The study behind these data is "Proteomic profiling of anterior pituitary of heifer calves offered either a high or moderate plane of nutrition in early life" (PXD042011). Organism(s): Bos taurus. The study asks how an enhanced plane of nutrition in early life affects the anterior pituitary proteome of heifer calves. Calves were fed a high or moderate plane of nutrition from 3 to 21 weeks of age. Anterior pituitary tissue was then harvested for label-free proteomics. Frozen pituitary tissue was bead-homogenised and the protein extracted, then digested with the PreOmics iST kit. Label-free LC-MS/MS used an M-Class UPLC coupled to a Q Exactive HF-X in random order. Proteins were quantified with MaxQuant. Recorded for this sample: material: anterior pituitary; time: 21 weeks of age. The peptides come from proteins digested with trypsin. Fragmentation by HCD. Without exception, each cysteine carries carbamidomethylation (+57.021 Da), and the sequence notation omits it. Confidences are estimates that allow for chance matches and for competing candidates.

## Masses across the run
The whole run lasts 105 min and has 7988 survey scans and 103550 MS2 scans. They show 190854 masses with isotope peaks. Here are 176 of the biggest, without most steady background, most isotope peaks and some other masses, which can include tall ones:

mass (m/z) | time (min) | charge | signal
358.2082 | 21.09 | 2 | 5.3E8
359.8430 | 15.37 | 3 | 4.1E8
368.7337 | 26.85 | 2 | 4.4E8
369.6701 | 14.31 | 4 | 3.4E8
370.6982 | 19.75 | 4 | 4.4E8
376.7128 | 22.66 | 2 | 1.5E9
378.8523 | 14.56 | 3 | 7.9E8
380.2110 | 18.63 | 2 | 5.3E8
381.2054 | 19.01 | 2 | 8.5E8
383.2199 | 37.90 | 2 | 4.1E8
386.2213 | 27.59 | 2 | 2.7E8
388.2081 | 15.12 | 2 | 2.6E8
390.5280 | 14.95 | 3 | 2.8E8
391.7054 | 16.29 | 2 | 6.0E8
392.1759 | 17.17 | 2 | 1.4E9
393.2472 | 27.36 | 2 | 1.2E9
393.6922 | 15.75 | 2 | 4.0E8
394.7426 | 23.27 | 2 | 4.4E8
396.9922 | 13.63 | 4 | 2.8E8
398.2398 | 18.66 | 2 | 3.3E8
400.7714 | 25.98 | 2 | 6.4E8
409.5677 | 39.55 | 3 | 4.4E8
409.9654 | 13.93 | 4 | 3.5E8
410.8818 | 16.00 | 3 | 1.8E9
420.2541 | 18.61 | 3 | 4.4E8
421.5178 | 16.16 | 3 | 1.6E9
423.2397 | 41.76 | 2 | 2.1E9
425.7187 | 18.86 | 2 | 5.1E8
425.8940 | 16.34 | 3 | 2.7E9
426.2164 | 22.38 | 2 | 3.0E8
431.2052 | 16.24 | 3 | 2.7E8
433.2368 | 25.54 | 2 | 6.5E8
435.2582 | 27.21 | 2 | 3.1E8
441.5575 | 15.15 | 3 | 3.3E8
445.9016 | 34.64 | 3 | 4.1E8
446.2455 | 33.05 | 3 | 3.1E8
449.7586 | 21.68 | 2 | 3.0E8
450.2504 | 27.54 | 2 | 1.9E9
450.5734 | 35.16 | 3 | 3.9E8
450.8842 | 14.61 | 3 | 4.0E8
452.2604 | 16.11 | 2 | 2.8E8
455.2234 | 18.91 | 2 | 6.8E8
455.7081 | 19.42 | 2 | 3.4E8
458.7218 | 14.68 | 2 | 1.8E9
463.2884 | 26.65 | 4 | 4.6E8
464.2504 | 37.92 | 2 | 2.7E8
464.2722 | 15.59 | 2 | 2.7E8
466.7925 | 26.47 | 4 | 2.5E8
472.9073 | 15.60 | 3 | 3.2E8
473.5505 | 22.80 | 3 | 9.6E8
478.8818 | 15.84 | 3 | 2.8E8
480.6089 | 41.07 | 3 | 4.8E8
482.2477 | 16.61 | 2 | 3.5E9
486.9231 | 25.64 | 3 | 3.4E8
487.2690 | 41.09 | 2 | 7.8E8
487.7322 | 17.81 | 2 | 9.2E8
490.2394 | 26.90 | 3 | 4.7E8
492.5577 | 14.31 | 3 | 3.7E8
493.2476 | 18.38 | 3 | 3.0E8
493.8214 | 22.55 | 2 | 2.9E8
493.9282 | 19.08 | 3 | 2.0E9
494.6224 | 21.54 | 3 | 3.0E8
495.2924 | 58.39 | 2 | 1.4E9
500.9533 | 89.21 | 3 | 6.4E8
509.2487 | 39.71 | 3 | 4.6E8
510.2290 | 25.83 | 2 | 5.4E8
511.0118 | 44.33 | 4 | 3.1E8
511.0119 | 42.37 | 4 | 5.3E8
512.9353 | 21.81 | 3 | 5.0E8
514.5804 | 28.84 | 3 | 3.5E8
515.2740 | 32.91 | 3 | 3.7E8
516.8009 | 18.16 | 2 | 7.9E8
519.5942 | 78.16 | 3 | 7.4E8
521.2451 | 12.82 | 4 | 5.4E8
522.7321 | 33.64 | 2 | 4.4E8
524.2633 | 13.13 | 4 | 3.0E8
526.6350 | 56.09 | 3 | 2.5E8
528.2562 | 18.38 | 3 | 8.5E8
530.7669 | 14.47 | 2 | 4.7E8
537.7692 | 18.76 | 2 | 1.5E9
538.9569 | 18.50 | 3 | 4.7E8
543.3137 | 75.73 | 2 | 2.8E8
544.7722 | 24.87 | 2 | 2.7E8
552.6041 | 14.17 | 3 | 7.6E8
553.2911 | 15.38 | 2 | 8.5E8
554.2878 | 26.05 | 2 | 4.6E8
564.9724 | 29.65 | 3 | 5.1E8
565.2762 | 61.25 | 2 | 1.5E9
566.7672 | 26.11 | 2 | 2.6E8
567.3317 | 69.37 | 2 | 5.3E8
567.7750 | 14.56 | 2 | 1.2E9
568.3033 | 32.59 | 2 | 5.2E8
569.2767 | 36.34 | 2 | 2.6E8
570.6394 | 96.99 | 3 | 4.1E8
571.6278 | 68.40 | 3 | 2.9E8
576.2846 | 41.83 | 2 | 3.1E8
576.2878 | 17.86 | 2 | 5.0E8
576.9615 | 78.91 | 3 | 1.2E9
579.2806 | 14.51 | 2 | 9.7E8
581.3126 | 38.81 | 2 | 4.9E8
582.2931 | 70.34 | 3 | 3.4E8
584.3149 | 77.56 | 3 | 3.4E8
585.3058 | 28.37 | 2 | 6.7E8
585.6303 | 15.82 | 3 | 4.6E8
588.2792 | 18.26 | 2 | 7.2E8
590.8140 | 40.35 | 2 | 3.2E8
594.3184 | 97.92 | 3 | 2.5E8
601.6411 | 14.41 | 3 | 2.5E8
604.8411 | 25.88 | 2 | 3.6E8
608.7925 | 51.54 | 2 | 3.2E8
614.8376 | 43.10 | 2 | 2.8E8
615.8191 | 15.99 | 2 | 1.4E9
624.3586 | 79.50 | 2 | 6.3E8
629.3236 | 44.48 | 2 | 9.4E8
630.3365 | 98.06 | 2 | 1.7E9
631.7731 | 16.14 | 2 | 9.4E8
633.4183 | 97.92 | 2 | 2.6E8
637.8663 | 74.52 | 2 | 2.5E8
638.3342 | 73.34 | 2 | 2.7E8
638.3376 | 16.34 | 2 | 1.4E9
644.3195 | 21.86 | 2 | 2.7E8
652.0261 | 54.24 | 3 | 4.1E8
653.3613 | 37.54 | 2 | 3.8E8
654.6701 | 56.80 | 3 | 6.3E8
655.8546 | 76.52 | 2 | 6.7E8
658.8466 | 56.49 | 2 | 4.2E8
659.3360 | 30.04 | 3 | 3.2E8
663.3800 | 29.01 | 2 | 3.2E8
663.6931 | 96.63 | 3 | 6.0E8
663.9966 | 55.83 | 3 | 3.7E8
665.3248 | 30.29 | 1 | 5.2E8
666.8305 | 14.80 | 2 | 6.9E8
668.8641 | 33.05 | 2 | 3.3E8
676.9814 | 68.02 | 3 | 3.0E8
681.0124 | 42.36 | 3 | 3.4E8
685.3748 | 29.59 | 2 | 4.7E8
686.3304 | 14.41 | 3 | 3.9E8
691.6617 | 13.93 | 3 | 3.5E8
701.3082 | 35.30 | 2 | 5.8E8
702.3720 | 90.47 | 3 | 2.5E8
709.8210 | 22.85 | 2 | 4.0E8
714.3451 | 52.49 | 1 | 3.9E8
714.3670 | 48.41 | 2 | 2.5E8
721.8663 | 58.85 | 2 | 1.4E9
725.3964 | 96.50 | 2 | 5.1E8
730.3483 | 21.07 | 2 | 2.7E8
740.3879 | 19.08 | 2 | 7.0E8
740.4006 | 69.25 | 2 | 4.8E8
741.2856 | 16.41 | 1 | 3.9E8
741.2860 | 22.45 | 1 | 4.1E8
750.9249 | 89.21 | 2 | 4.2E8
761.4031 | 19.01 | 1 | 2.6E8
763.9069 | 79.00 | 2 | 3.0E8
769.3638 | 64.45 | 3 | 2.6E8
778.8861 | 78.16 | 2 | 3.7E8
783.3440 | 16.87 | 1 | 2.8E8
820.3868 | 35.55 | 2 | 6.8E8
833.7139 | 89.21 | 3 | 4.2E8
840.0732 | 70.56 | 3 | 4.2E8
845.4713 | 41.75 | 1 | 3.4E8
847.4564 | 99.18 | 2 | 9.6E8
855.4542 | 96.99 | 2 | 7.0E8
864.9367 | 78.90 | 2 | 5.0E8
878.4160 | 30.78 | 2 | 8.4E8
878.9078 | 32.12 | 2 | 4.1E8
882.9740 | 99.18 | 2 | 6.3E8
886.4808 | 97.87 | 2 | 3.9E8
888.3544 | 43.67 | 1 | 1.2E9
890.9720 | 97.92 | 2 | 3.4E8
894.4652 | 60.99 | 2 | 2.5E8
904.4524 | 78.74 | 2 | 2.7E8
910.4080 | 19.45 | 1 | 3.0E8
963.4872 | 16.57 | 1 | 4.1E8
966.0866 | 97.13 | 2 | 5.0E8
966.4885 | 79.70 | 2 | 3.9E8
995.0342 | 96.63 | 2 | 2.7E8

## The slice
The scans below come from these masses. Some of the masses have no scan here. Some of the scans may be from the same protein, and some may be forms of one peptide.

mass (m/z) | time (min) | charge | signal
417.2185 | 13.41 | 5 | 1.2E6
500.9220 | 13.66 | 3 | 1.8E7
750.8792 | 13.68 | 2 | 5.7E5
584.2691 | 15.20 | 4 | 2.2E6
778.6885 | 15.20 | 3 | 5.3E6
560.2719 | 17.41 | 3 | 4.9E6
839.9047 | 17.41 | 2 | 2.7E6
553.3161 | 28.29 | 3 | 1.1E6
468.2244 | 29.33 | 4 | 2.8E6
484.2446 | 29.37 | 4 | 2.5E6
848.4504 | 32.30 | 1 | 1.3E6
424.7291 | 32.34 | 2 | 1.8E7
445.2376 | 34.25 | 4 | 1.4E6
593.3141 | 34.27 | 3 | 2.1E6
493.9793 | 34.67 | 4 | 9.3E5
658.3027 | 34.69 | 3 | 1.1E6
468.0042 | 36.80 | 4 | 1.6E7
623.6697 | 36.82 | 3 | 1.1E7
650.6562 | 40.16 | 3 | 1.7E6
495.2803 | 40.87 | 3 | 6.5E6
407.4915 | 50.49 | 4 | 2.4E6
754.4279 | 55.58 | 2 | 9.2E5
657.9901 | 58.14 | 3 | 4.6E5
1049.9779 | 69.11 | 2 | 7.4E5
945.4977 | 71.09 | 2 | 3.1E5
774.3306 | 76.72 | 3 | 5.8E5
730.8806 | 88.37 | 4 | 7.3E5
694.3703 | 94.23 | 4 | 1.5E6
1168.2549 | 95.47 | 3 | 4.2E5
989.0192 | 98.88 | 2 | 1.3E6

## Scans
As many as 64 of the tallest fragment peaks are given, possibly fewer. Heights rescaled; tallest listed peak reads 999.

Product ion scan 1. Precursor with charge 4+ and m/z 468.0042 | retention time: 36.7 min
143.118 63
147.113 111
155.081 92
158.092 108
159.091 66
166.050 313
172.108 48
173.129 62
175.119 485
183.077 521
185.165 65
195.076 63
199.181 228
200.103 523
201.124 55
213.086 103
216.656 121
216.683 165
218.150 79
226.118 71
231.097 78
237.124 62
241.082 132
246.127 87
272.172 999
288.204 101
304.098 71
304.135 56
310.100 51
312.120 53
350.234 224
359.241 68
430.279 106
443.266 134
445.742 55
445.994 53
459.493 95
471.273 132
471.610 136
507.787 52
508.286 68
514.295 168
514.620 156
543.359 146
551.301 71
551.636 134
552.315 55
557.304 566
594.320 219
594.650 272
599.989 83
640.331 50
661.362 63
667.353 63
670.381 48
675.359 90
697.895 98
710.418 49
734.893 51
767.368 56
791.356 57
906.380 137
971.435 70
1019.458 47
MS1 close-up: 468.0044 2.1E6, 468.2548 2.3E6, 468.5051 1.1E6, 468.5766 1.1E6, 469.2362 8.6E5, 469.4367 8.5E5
Annotated peaks: y1 at 175.12, y2 at 288.20, y3 at 359.24, y4 at 430.28, y5 at 543.36, y6^2 at 350.23, y7^3 at 272.17, y8^2 at 443.27, y9^2 at 507.79, y13^3 at 471.27, y14^3 at 514.30, y15^3 at 557.30, y16^3 at 599.99, b2 at 200.10, y1-NH3 at 158.09, y13-NH3^2 at 697.90, b2-NH3 at 183.08, b3-NH3 at 312.12, a2 at 172.11, y13^3 13C at 471.61
Interpretation: AQEEAGRLEADRLAALR
Confidence: secure
Protein: Ezrin (EZR, P31976)

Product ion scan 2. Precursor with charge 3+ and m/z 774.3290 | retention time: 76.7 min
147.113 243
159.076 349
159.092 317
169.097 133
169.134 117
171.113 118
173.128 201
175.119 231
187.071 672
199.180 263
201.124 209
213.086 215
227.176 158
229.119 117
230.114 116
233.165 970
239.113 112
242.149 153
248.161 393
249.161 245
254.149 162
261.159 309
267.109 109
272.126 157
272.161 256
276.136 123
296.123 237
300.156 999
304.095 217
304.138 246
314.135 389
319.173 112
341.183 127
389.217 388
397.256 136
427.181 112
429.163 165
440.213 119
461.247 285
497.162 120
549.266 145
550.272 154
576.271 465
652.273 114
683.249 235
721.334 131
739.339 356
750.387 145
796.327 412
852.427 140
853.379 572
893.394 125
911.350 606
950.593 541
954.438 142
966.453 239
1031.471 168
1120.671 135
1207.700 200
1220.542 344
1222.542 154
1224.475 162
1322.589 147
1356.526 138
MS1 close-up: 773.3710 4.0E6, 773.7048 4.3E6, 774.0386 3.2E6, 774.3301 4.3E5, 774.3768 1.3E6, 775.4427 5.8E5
Annotated peaks: y1 at 175.12, y3 at 319.17, y5 at 461.25, y6 at 576.27, y7 at 739.34, y8 at 853.38, y9 at 966.45, y10^2 at 549.27, b4 at 497.16, b5 at 683.25, b6 at 796.33, b7 at 911.35, b10 at 1224.48, y7-H2O at 721.33, internal AAS at 230.11, internal DPT-H2O at 296.12, internal DPT at 314.14, internal DPTD at 429.16, W immonium at 159.09
Interpretation: HDDEWIDPTDMLNYDAASGR
Confidence: secure
Protein: Chloride channel CLIC-like protein 1 (CLCC1, Q1LZF8)

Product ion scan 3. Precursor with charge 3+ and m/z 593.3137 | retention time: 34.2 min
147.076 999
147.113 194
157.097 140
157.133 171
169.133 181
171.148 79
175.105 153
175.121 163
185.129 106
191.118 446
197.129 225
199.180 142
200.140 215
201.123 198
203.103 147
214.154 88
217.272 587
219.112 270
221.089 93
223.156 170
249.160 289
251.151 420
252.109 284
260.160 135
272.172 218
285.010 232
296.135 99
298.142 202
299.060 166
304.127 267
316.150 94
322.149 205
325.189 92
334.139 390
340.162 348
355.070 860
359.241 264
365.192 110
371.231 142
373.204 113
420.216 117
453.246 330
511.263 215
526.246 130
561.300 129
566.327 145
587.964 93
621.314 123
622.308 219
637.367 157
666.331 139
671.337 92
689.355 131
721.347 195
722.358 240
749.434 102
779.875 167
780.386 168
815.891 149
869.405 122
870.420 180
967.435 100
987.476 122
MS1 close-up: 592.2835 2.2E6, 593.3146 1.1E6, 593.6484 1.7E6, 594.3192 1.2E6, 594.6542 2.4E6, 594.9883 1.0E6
Annotated peaks: y1 at 147.08, y2 at 260.16, y4 at 511.26, b2 at 203.10, b3 at 340.16, b4 at 453.25, b5 at 566.33, b6 at 637.37, b3-H2O at 322.15, a2 at 175.11, internal IHN at 365.19
Interpretation: TTHLIAKEEMIHNLQ
Confidence: secure
Protein: 26S proteasome non-ATPase regulatory subunit 12 (PSMD12, Q2KJ25)

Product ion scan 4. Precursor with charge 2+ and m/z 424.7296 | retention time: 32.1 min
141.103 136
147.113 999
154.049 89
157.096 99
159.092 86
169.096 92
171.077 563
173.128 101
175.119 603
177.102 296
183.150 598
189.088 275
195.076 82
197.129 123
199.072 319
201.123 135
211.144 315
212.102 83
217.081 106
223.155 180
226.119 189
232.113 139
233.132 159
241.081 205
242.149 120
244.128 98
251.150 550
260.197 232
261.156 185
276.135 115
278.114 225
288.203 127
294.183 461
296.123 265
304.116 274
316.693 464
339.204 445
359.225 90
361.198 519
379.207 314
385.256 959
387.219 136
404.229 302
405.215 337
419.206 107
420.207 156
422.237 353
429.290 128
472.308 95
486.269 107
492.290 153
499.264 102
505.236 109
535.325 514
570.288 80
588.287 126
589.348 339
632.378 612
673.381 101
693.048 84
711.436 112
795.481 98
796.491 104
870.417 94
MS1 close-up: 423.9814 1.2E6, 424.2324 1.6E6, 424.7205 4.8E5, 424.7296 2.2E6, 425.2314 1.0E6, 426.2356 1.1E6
Annotated peaks: y1 at 147.11, y2 at 294.18, y3 at 422.24, y4 at 535.33, y5 at 632.38, y5^2 at 316.69, b2 at 217.08, y3-H2O at 404.23, y3-NH3 at 405.22, b2-H2O at 199.07, b3-H2O at 296.12, a2 at 189.09, internal PLQ at 339.20, internal PLQF at 486.27
Interpretation: ESPLQFK
Confidence: secure
Protein: Ezrin (EZR, P31976)

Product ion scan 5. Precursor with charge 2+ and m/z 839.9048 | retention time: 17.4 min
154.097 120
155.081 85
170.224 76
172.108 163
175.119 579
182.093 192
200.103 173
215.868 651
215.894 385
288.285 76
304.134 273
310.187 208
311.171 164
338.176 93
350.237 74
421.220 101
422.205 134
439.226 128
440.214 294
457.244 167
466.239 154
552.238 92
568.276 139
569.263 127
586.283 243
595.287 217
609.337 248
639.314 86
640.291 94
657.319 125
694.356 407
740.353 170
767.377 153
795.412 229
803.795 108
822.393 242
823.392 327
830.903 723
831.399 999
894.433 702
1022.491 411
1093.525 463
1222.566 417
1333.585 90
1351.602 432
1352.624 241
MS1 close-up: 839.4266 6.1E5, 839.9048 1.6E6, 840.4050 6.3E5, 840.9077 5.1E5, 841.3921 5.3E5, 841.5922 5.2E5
Annotated peaks: y1 at 175.12, y2 at 338.18, y3 at 466.24, y4 at 595.29, y5 at 694.36, y6 at 823.39, y7 at 894.43, y8 at 1022.49, y9 at 1093.53, y10 at 1222.57, y11 at 1351.60, y12^2 at 740.35, b2 at 200.10, b4 at 457.24, b5 at 586.28, b6 at 657.32, y11-H2O at 1333.59, b2-H2O at 182.09, b3-H2O at 310.19, b3-NH3 at 311.17, b4-H2O at 439.23, b4-NH3 at 440.21, b5-H2O at 568.28, b5-NH3 at 569.26, b6-H2O at 639.31, b6-NH3 at 640.29, b7-H2O at 767.38, a2 at 172.11, prec-H2O^2 at 830.90, prec-NH3^2 at 831.40
Interpretation: QAKEEAQAEVEQYR
Confidence: secure
Protein: V-type proton ATPase subunit G 1 (ATP6V1G1, P79251)

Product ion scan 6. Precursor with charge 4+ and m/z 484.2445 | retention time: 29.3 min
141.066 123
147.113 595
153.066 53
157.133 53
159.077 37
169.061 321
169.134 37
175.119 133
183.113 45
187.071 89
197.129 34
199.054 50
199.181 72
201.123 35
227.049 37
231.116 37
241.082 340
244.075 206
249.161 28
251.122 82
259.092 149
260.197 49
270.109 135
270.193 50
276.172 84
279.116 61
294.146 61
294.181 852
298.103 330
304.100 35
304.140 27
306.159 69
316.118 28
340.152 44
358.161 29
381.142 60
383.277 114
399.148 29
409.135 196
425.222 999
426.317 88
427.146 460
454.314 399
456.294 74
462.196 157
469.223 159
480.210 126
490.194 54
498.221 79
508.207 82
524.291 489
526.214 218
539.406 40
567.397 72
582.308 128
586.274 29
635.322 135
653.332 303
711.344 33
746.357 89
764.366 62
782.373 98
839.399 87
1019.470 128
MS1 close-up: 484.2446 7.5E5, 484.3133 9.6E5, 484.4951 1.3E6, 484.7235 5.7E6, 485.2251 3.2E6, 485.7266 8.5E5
Annotated peaks: y1 at 175.12, y2 at 306.16, y3 at 469.22, y4 at 582.31, y5 at 711.34, y8 at 1019.47, b2 at 270.19, b3 at 383.28
Interpretation: RILQLCMGNHELYMR
Confidence: probable
Protein: Ezrin (EZR, P31976)
Probable co-eluting peptide: EGEEVMFK, charge 2, m/z 484.72; its peaks: y1 at 147.11, b2 at 187.07, y2 at 294.18, y3 at 425.22, y4 at 524.29, y5 at 653.33, y6 at 782.37, y7 at 839.40

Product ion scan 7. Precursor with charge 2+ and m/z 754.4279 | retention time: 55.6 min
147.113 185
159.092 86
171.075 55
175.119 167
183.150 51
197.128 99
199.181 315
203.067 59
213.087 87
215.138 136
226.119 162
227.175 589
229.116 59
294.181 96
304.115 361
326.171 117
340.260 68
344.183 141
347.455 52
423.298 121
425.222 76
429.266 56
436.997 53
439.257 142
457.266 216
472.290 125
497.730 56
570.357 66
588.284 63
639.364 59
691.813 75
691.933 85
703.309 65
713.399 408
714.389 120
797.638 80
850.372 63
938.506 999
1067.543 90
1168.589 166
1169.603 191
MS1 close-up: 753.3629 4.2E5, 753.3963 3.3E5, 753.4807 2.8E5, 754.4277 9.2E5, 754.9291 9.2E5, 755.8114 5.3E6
Annotated peaks: y1 at 175.12, y4 at 472.29, y7 at 713.40, y9 at 938.51, y10 at 1067.54, y11 at 1168.59, b2 at 227.18, b3 at 340.26, b5 at 570.36, b4-H2O at 423.30, a2 at 199.18, internal IT-H2O at 197.13, internal IT at 215.14, internal PQ at 226.12, internal ITE-H2O at 326.17, internal ITE at 344.18, internal LITE at 457.27
Interpretation: LLITEPQPGSPLSR
Confidence: secure
Protein: Fibronectin type III domain-containing protein 1 (FNDC1, E1BI51)

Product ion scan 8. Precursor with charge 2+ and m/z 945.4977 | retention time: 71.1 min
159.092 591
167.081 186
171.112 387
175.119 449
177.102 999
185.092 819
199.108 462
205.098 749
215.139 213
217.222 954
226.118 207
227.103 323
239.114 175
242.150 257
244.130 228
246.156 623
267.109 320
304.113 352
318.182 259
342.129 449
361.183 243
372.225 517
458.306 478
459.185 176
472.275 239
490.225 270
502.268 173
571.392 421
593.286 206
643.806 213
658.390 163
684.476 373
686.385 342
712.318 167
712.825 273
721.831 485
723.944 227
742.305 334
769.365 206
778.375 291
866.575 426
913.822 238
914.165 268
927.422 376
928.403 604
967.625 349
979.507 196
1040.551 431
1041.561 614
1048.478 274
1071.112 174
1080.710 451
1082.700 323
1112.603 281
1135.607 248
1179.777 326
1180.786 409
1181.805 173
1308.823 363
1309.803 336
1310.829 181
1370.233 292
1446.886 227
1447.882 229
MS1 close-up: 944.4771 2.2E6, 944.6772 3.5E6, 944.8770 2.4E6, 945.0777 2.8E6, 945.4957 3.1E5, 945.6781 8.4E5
Annotated peaks: -
Interpretation: unassigned

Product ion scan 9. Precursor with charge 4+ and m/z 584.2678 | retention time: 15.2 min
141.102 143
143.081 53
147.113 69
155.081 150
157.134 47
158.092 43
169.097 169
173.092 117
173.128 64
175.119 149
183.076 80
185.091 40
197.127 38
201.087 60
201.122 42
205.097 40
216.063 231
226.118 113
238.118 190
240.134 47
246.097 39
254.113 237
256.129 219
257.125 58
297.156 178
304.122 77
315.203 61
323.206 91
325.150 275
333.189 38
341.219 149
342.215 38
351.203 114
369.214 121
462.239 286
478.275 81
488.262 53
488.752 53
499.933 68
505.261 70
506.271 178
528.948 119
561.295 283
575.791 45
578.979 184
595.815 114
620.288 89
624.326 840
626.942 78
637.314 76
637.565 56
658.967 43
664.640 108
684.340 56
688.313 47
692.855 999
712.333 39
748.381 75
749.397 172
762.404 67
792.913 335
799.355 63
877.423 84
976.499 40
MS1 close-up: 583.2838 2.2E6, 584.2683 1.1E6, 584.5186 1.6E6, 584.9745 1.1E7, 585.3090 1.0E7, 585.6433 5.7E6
Annotated peaks: y1 at 147.11, y4 at 505.26, y5 at 620.29, y6 at 748.38, y7 at 877.42, y8 at 976.50, y8^2 at 488.75, y14^2 at 799.36, y17^3 at 626.94, y18^3 at 664.64, y19^3 at 688.31, b2 at 201.09, b2-H2O at 183.08, b3-H2O at 254.11, b4-H2O at 325.15, a2 at 173.09
Interpretation: EAAALGSHGSCSTEVEKDTQEK
Confidence: secure
Protein: V-type proton ATPase subunit G 1 (ATP6V1G1, P79251)

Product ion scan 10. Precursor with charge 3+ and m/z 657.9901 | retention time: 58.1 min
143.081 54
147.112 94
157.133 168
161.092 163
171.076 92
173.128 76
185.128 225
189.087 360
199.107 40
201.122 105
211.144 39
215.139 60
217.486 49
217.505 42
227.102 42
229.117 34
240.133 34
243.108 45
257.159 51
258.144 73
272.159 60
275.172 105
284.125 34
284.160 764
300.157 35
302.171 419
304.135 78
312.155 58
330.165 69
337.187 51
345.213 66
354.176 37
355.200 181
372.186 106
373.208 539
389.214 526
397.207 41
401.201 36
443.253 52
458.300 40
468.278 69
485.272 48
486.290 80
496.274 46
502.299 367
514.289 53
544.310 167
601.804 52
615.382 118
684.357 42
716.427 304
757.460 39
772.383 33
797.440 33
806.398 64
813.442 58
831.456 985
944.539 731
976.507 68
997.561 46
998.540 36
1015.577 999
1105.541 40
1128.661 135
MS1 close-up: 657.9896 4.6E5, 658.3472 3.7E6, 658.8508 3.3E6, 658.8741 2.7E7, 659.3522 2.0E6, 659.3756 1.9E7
Annotated peaks: y1 at 147.11, y3 at 373.21, y4 at 486.29, b2 at 185.13, b3 at 300.16, y2-H2O at 258.14, y3-H2O at 355.20, y4-H2O at 468.28, a2 at 157.13, a3 at 272.16
Interpretation: AIDSIMNPGTLEEDIPEK
Confidence: probable
Protein: Crystallin beta-gamma domain containing 3 (CRYBG3, G3MZ11)
Probable co-eluting peptide: TSIAIDTIINQK, charge 2, m/z 658.87; its peaks: b2 at 189.09, y2 at 275.17, b3 at 302.17, y3 at 389.21, y4 at 502.30, y5 at 615.38, y6 at 716.43, y7 at 831.46, y8 at 944.54, y9 at 1015.58, y10 at 1128.66

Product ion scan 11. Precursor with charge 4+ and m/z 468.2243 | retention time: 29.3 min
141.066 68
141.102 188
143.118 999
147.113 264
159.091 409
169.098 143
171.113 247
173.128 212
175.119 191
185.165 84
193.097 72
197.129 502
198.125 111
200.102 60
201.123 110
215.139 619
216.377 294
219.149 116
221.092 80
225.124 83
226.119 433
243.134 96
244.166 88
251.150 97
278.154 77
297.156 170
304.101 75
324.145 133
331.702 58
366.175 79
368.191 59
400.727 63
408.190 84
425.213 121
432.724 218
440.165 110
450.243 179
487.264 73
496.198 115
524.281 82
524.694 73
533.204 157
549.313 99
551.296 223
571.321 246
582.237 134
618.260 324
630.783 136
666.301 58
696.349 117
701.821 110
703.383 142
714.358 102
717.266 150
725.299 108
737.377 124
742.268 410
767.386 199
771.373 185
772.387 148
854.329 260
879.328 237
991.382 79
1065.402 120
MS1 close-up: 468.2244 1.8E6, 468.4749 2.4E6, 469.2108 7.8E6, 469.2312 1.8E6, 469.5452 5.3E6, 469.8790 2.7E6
Annotated peaks: y1 at 147.11, y5 at 717.27, y6 at 854.33, y7 at 991.38, y7^2 at 496.20, y10^2 at 630.78, y11^2 at 666.30, y12^2 at 701.82, b2 at 243.13, b2-H2O at 225.12, a2 at 215.14
Interpretation: ELPQAAGVLHHCCSYK
Confidence: secure
Protein: Amine oxidase [copper-containing] 3 (AOC3, Q9TTK6) (or a close relative)
Probable co-eluting peptide: AVGIWHCGSCMK, charge 3, m/z 469.21; its peaks: b2 at 171.11, y2 at 278.15, y5 at 582.24, y6 at 742.27, y7 at 879.33, y8 at 1065.40

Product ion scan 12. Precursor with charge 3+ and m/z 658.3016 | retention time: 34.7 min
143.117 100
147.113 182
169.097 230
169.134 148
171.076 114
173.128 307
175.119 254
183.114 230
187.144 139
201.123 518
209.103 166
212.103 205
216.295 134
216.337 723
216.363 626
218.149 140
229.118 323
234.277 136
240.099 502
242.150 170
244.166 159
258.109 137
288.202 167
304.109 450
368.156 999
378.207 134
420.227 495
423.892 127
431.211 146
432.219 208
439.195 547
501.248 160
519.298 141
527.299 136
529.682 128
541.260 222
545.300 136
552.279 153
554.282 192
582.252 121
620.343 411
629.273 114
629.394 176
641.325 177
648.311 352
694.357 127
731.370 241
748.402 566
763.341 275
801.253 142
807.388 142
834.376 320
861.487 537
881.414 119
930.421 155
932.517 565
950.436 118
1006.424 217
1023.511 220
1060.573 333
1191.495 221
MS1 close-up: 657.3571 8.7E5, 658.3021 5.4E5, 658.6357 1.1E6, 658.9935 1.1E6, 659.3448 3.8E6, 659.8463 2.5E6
Annotated peaks: y1 at 175.12, y3 at 501.25, y4 at 648.31, y5 at 763.34, y6 at 834.38, y8 at 1006.42, y11 at 1191.50, b2 at 229.12, b9-NH3 at 950.44, a2 at 201.12
Interpretation: IDYRPHGGAGDADFYYR
Confidence: secure
Protein: Chloride channel CLIC-like protein 1 (CLCC1, Q1LZF8)

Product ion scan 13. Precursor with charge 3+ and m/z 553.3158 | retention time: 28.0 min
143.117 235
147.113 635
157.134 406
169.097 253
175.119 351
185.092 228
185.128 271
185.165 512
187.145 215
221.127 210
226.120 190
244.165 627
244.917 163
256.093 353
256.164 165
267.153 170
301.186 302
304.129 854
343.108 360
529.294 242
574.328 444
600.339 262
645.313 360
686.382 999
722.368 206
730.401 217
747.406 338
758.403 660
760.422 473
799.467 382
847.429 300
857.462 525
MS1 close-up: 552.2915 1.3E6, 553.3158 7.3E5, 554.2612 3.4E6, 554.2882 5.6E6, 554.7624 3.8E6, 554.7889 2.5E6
Annotated peaks: -
Interpretation: unassigned

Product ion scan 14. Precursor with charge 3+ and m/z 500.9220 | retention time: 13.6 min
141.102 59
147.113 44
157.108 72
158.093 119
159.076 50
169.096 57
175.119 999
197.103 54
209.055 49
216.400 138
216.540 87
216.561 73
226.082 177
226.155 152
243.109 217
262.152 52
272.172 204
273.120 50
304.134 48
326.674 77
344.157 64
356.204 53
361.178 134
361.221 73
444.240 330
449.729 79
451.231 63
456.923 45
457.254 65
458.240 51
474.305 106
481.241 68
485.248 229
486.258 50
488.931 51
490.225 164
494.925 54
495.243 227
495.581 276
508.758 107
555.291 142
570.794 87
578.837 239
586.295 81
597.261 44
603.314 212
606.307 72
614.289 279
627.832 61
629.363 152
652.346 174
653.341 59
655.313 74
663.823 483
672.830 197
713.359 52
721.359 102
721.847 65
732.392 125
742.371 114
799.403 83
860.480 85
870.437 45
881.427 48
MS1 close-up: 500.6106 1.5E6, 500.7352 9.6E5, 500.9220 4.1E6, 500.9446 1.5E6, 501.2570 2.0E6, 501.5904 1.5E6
Annotated peaks: y1 at 175.12, y3 at 361.18, y4 at 490.23, y5 at 603.31, y8^2 at 444.24, y9^2 at 508.76, y12^2 at 672.83, b3 at 356.20, b4 at 485.25, b5 at 614.29, b8^2 at 449.73, b10^2 at 570.79, b11^2 at 606.31, b12^2 at 663.82, y1-H2O at 157.11, y1-NH3 at 158.09, y2-NH3 at 273.12, y3-NH3 at 344.16, y7-NH3 at 799.40, y8-NH3 at 870.44, b5-NH3 at 597.26, b8-NH3 at 881.43, b12-NH3^2 at 655.31, a4 at 457.25, a5 at 586.30, prec-H2O^3 at 494.93, prec-NH3^3 at 495.24, prec-NH3^3 13C at 495.58
Interpretation: RAQEEAGRLEADR
Confidence: secure
Protein: Ezrin (EZR, P31976)
Probable co-eluting peptide: NQTPAKKEELVSR, charge 3, m/z 500.61; its peaks: b2 at 243.11, y2 at 262.15, y3 at 361.22, y4 at 474.31, y6 at 732.39, y7 at 860.48

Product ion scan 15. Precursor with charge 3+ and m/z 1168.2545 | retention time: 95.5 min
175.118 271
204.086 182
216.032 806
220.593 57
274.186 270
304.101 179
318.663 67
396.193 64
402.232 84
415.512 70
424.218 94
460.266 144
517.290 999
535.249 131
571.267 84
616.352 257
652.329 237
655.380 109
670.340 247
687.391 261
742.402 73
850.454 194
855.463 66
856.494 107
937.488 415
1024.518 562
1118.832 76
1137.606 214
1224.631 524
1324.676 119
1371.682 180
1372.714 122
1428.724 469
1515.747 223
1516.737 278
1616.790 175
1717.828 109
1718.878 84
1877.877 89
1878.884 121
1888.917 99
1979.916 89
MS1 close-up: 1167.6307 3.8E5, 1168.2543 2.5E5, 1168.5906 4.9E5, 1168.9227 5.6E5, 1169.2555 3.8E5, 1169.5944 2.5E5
Annotated peaks: y1 at 175.12, y2 at 274.19, y3 at 460.27, y4 at 517.29, y5 at 616.35, y6 at 687.39, y7 at 850.45, y8 at 937.49, y9 at 1024.52, y10 at 1137.61, y11 at 1224.63, y12 at 1371.68, y13 at 1428.72, y14 at 1515.75, y15 at 1616.79, y16 at 1717.83, y17 at 1877.88, b6 at 571.27, b7 at 670.34, b7-H2O at 652.33, y17 13C at 1878.88
Interpretation: ESGPSLVKPSQTLSLTCTTSGFSLSSYAVGWVR
Confidence: secure
Protein: Ig heavy chain variable region (A0A6B9SC93)

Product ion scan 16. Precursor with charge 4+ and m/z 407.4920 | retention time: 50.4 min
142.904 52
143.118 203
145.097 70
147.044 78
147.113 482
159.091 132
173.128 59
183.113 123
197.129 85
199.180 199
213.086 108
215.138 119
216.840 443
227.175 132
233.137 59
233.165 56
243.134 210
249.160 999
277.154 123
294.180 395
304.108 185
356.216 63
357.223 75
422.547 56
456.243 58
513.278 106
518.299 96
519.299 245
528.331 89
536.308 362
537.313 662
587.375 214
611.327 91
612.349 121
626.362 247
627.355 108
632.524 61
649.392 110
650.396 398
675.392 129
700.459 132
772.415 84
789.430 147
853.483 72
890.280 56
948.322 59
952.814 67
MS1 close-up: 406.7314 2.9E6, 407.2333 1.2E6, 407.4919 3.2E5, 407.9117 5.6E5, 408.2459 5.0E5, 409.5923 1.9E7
Annotated peaks: y1 at 147.11, y4 at 528.33, y5 at 675.39, y6 at 789.43, b6 at 612.35, y6-NH3 at 772.42, b5-H2O at 537.31
Interpretation: VDRLAGIINFQRPK
Confidence: favoured
Protein: 26S proteasome non-ATPase regulatory subunit 12 (PSMD12, Q2KJ25), if the peptide is right

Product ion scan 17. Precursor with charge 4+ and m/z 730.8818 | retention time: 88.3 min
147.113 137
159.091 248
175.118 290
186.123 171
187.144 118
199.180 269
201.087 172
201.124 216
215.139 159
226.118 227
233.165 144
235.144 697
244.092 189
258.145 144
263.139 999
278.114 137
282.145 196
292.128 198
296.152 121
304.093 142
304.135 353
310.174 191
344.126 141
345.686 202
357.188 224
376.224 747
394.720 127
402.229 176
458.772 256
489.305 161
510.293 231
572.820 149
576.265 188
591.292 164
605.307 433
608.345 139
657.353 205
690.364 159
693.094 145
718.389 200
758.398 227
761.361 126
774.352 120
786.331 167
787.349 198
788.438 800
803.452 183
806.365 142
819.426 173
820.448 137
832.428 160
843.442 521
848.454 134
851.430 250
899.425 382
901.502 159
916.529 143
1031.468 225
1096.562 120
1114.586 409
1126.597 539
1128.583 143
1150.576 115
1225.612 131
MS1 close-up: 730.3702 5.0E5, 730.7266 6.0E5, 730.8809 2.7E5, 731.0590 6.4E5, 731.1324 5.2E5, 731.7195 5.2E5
Annotated peaks: y1 at 147.11, y2 at 310.17, y4 at 510.29, y5 at 657.35, y6 at 843.44, y9 at 1114.59, b3 at 357.19, b5 at 591.29, b5^2 at 296.15, b6 at 690.36, b6^2 at 345.69, b7 at 803.45, b7^2 at 402.23, b8 at 916.53, b8^2 at 458.77, b10^2 at 572.82, b11^2 at 608.35, b14^2 at 758.40, y9-H2O at 1096.56, y10-NH3 at 1225.61, internal DAG at 244.09, W immonium at 159.09
Interpretation: RAEPHVLLLDAGDQYQGTIWFTVYK
Confidence: secure
Protein: 5'-nucleotidase (NT5E, A0A3Q1MCG3)

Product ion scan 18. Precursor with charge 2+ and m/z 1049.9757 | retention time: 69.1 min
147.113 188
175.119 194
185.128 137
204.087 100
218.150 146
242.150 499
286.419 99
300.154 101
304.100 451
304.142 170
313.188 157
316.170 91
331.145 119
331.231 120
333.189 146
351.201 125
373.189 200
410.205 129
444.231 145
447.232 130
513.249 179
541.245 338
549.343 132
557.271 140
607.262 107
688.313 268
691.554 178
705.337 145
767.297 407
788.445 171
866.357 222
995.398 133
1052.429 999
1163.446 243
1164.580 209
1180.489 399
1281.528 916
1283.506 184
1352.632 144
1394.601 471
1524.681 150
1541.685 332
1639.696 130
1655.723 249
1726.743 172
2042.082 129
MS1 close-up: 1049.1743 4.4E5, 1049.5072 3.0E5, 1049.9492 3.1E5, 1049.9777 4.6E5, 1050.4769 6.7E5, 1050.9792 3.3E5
Annotated peaks: y1 at 175.12, y3 at 333.19, y4 at 447.23, y5 at 607.26, y6 at 767.30, y7 at 866.36, y8 at 995.40, y9 at 1052.43, y10 at 1180.49, y11 at 1281.53, y12 at 1394.60, y13 at 1541.69, y14 at 1655.72, y15 at 1726.74, b3 at 242.15, b4 at 373.19, b5 at 444.23, b7 at 705.34, y10-NH3 at 1163.45, y13-NH3 at 1524.68, b6-NH3 at 541.25, b7-NH3 at 688.31, internal ALM at 316.17
Interpretation: GALMANFLTQGEVCCNGTR
Confidence: secure
Protein: 4-trimethylaminobutyraldehyde dehydrogenase (ALDH9A1, Q2KJH9)
Probable co-eluting peptide: LADCDGDGMLDEEEFALAK, charge 2, m/z 1049.95; its peaks: y1 at 147.11, b2 at 185.13, y2 at 218.15, b3 at 300.15, y5 at 549.34, y10 at 1164.58, y12 at 1352.63

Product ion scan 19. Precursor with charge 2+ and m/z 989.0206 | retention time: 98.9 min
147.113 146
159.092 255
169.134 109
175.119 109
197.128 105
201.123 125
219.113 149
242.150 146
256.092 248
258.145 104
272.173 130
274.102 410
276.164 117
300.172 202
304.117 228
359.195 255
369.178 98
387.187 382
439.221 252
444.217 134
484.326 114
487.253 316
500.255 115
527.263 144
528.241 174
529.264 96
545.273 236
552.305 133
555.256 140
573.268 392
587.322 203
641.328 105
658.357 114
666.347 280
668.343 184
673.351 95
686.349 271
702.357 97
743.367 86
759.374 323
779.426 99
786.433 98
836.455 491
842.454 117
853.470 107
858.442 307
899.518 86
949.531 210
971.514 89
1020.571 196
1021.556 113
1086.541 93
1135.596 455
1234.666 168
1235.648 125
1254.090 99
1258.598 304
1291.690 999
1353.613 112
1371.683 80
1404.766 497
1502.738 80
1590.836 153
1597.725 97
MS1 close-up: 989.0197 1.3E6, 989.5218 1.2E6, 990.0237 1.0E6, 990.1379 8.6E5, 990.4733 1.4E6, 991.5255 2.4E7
Annotated peaks: y1 at 147.11, y3 at 439.22, y4 at 552.31, y5 at 666.35, y6 at 779.43, y7 at 836.46, y8 at 949.53, y9 at 1020.57, y10 at 1135.60, y11 at 1234.67, y12 at 1291.69, y13 at 1404.77, y14 at 1590.84, b3 at 274.10, b4 at 387.19, b5 at 573.27, b6 at 686.35, b7 at 743.37, b8 at 842.45, y2-H2O at 258.15, b3-H2O at 256.09, b4-H2O at 369.18, b5-H2O at 555.26, b6-H2O at 668.34, a4 at 359.20, a5 at 545.27, a6 at 658.36, internal ALG at 242.15, internal LW-CO at 272.17, internal LW at 300.17, W immonium at 159.09
Interpretation: GTDLWLGVDALGLNIYEK
Confidence: secure
Protein: Ezrin (EZR, P31976)

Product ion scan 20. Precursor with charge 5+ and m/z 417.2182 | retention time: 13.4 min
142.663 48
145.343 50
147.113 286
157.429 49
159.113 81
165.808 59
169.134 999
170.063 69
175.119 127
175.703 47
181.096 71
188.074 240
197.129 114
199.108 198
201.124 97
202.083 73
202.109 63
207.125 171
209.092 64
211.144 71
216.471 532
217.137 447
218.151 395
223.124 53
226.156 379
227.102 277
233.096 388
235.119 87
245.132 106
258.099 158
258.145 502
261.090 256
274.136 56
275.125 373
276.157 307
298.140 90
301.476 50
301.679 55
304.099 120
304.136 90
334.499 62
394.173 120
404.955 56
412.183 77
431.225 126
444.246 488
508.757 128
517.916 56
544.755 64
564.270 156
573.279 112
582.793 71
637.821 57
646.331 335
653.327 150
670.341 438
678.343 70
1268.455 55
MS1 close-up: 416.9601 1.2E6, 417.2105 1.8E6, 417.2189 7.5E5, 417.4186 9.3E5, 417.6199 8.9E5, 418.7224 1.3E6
Annotated peaks: y1 at 147.11, y2 at 218.15, y4 at 444.25, y6 at 670.34, b2 at 275.13, b3 at 412.18, b5 at 653.33, b8^3 at 334.50, b9^2 at 544.76, y2-NH3 at 201.12, b3-H2O at 394.17, internal PEA at 298.14, internal PKPEPE at 678.34
Interpretation: HHHQLPHNSVPKPEPEAK
Confidence: secure
Protein: Pleckstrin homology domain containing A6 (PLEKHA6, A0A3Q1M501)

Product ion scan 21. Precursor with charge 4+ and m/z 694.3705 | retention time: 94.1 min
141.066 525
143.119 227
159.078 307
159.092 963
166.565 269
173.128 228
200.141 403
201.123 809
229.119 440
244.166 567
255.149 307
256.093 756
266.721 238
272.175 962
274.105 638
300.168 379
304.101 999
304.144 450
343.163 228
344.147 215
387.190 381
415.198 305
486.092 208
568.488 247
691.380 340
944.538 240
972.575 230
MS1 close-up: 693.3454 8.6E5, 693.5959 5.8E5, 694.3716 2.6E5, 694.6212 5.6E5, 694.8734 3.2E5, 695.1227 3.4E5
Compared with scan 19, the neutral mass is about 797.43 Da heavier. The peaks in common include that scan's b3 and b4. Moved by the same mass: that scan's y1 to 944.54 (y8 here).
Annotated peaks: y2 at 244.17, y8 at 944.54, b2 at 159.08, b3 at 274.11, b4 at 387.19, b2-H2O at 141.07, b3-H2O at 256.09, internal GVDA at 343.16, internal DLW at 415.20, W immonium at 159.09
Interpretation: GTDLWLGVDALGLNIYEKDDKLTPK
Confidence: uncertain
Protein: Ezrin (EZR, P31976), if the peptide is right

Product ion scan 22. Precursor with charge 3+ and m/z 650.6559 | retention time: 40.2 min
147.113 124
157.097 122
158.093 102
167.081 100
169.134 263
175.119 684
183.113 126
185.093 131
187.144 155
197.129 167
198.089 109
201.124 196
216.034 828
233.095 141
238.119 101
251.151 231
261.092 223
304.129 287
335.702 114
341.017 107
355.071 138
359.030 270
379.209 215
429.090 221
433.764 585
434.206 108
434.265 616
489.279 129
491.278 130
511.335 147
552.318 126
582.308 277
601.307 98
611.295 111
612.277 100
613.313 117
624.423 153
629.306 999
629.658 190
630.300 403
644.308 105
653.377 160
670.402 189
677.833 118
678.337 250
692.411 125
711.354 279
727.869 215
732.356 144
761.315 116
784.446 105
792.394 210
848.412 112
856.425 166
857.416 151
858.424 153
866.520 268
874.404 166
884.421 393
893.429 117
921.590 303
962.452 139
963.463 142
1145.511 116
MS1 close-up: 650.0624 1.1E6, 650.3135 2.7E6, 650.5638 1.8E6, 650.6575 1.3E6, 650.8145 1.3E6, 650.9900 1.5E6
Compared with scan 6, the neutral mass is about 16.00 Da heavier. Recurring here: scan 6's y1, y4 and y5.
Annotated peaks: y1 at 175.12, y4 at 582.31, y5 at 711.35, y6 at 848.41, y7 at 962.45, b4 at 511.34, b5 at 624.42, b6 at 784.45, y1-NH3 at 158.09, y7 13C at 963.46
Interpretation: RILQLCM[+15.9949]GNHELYMR
Confidence: secure
Protein: Ezrin (EZR, P31976)

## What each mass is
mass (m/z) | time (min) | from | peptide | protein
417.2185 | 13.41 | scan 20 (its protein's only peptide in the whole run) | HHHQLPHNSVPKPEPEAK | PLEKHA6 (rests on one peptide)
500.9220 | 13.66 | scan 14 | RAQEEAGRLEADR | EZR
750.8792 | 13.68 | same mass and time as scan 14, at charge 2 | RAQEEAGRLEADR | EZR
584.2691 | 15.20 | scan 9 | EAAALGSHGSCSTEVEKDTQEK | ATP6V1G1
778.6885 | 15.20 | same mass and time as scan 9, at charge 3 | EAAALGSHGSCSTEVEKDTQEK | ATP6V1G1
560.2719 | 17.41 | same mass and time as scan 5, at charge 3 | QAKEEAQAEVEQYR | ATP6V1G1
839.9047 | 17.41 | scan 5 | QAKEEAQAEVEQYR | ATP6V1G1
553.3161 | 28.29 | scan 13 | unknown | -
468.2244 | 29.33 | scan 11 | ELPQAAGVLHHCCSYK | AOC3 (or a close relative)
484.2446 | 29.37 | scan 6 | RILQLCMGNHELYMR | EZR
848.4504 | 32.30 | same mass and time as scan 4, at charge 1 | ESPLQFK | EZR
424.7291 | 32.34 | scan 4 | ESPLQFK | EZR
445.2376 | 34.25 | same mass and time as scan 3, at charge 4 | TTHLIAKEEMIHNLQ | PSMD12
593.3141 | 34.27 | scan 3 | TTHLIAKEEMIHNLQ | PSMD12
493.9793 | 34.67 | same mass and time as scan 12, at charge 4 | IDYRPHGGAGDADFYYR | CLCC1
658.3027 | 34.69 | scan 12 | IDYRPHGGAGDADFYYR | CLCC1
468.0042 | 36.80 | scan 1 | AQEEAGRLEADRLAALR | EZR
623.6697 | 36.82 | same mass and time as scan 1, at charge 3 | AQEEAGRLEADRLAALR | EZR
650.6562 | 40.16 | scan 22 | RILQLCM[+15.9949]GNHELYMR | EZR
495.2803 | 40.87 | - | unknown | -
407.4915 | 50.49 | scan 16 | VDRLAGIINFQRPK (uncertain) | PSMD12, if the peptide is right
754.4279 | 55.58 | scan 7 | LLITEPQPGSPLSR | FNDC1
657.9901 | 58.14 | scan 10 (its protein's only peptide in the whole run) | AIDSIMNPGTLEEDIPEK | CRYBG3 (rests on one peptide)
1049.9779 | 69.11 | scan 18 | GALMANFLTQGEVCCNGTR | ALDH9A1
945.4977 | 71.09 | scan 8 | unknown | -
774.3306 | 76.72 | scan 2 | HDDEWIDPTDMLNYDAASGR | CLCC1
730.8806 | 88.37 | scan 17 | RAEPHVLLLDAGDQYQGTIWFTVYK | NT5E
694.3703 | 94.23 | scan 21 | GTDLWLGVDALGLNIYEKDDKLTPK (uncertain) | EZR, if the peptide is right
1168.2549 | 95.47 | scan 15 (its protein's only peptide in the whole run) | ESGPSLVKPSQTLSLTCTTSGFSLSSYAVGWVR | Ig heavy chain variable region (A0A6B9SC93) (rests on one peptide)
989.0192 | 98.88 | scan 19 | GTDLWLGVDALGLNIYEK | EZR

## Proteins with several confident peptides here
- Scans 1, 4, 6, 14, 19 and 22: 5 peptides of Ezrin (EZR, P31976). These scans cover residues 73-79, 213-230, 279-293 and 381-398 of its 581 residues. Scan 21 may belong here too.
- Scans 2 and 12: 2 peptides of Chloride channel CLIC-like protein 1 (CLCC1, Q1LZF8). These scans cover residues 19-38 and 385-401 of its 542 residues.
- Scans 5 and 9: 2 peptides of V-type proton ATPase subunit G 1 (ATP6V1G1, P79251). These scans cover residues 35-48 and 59-80 of its 118 residues.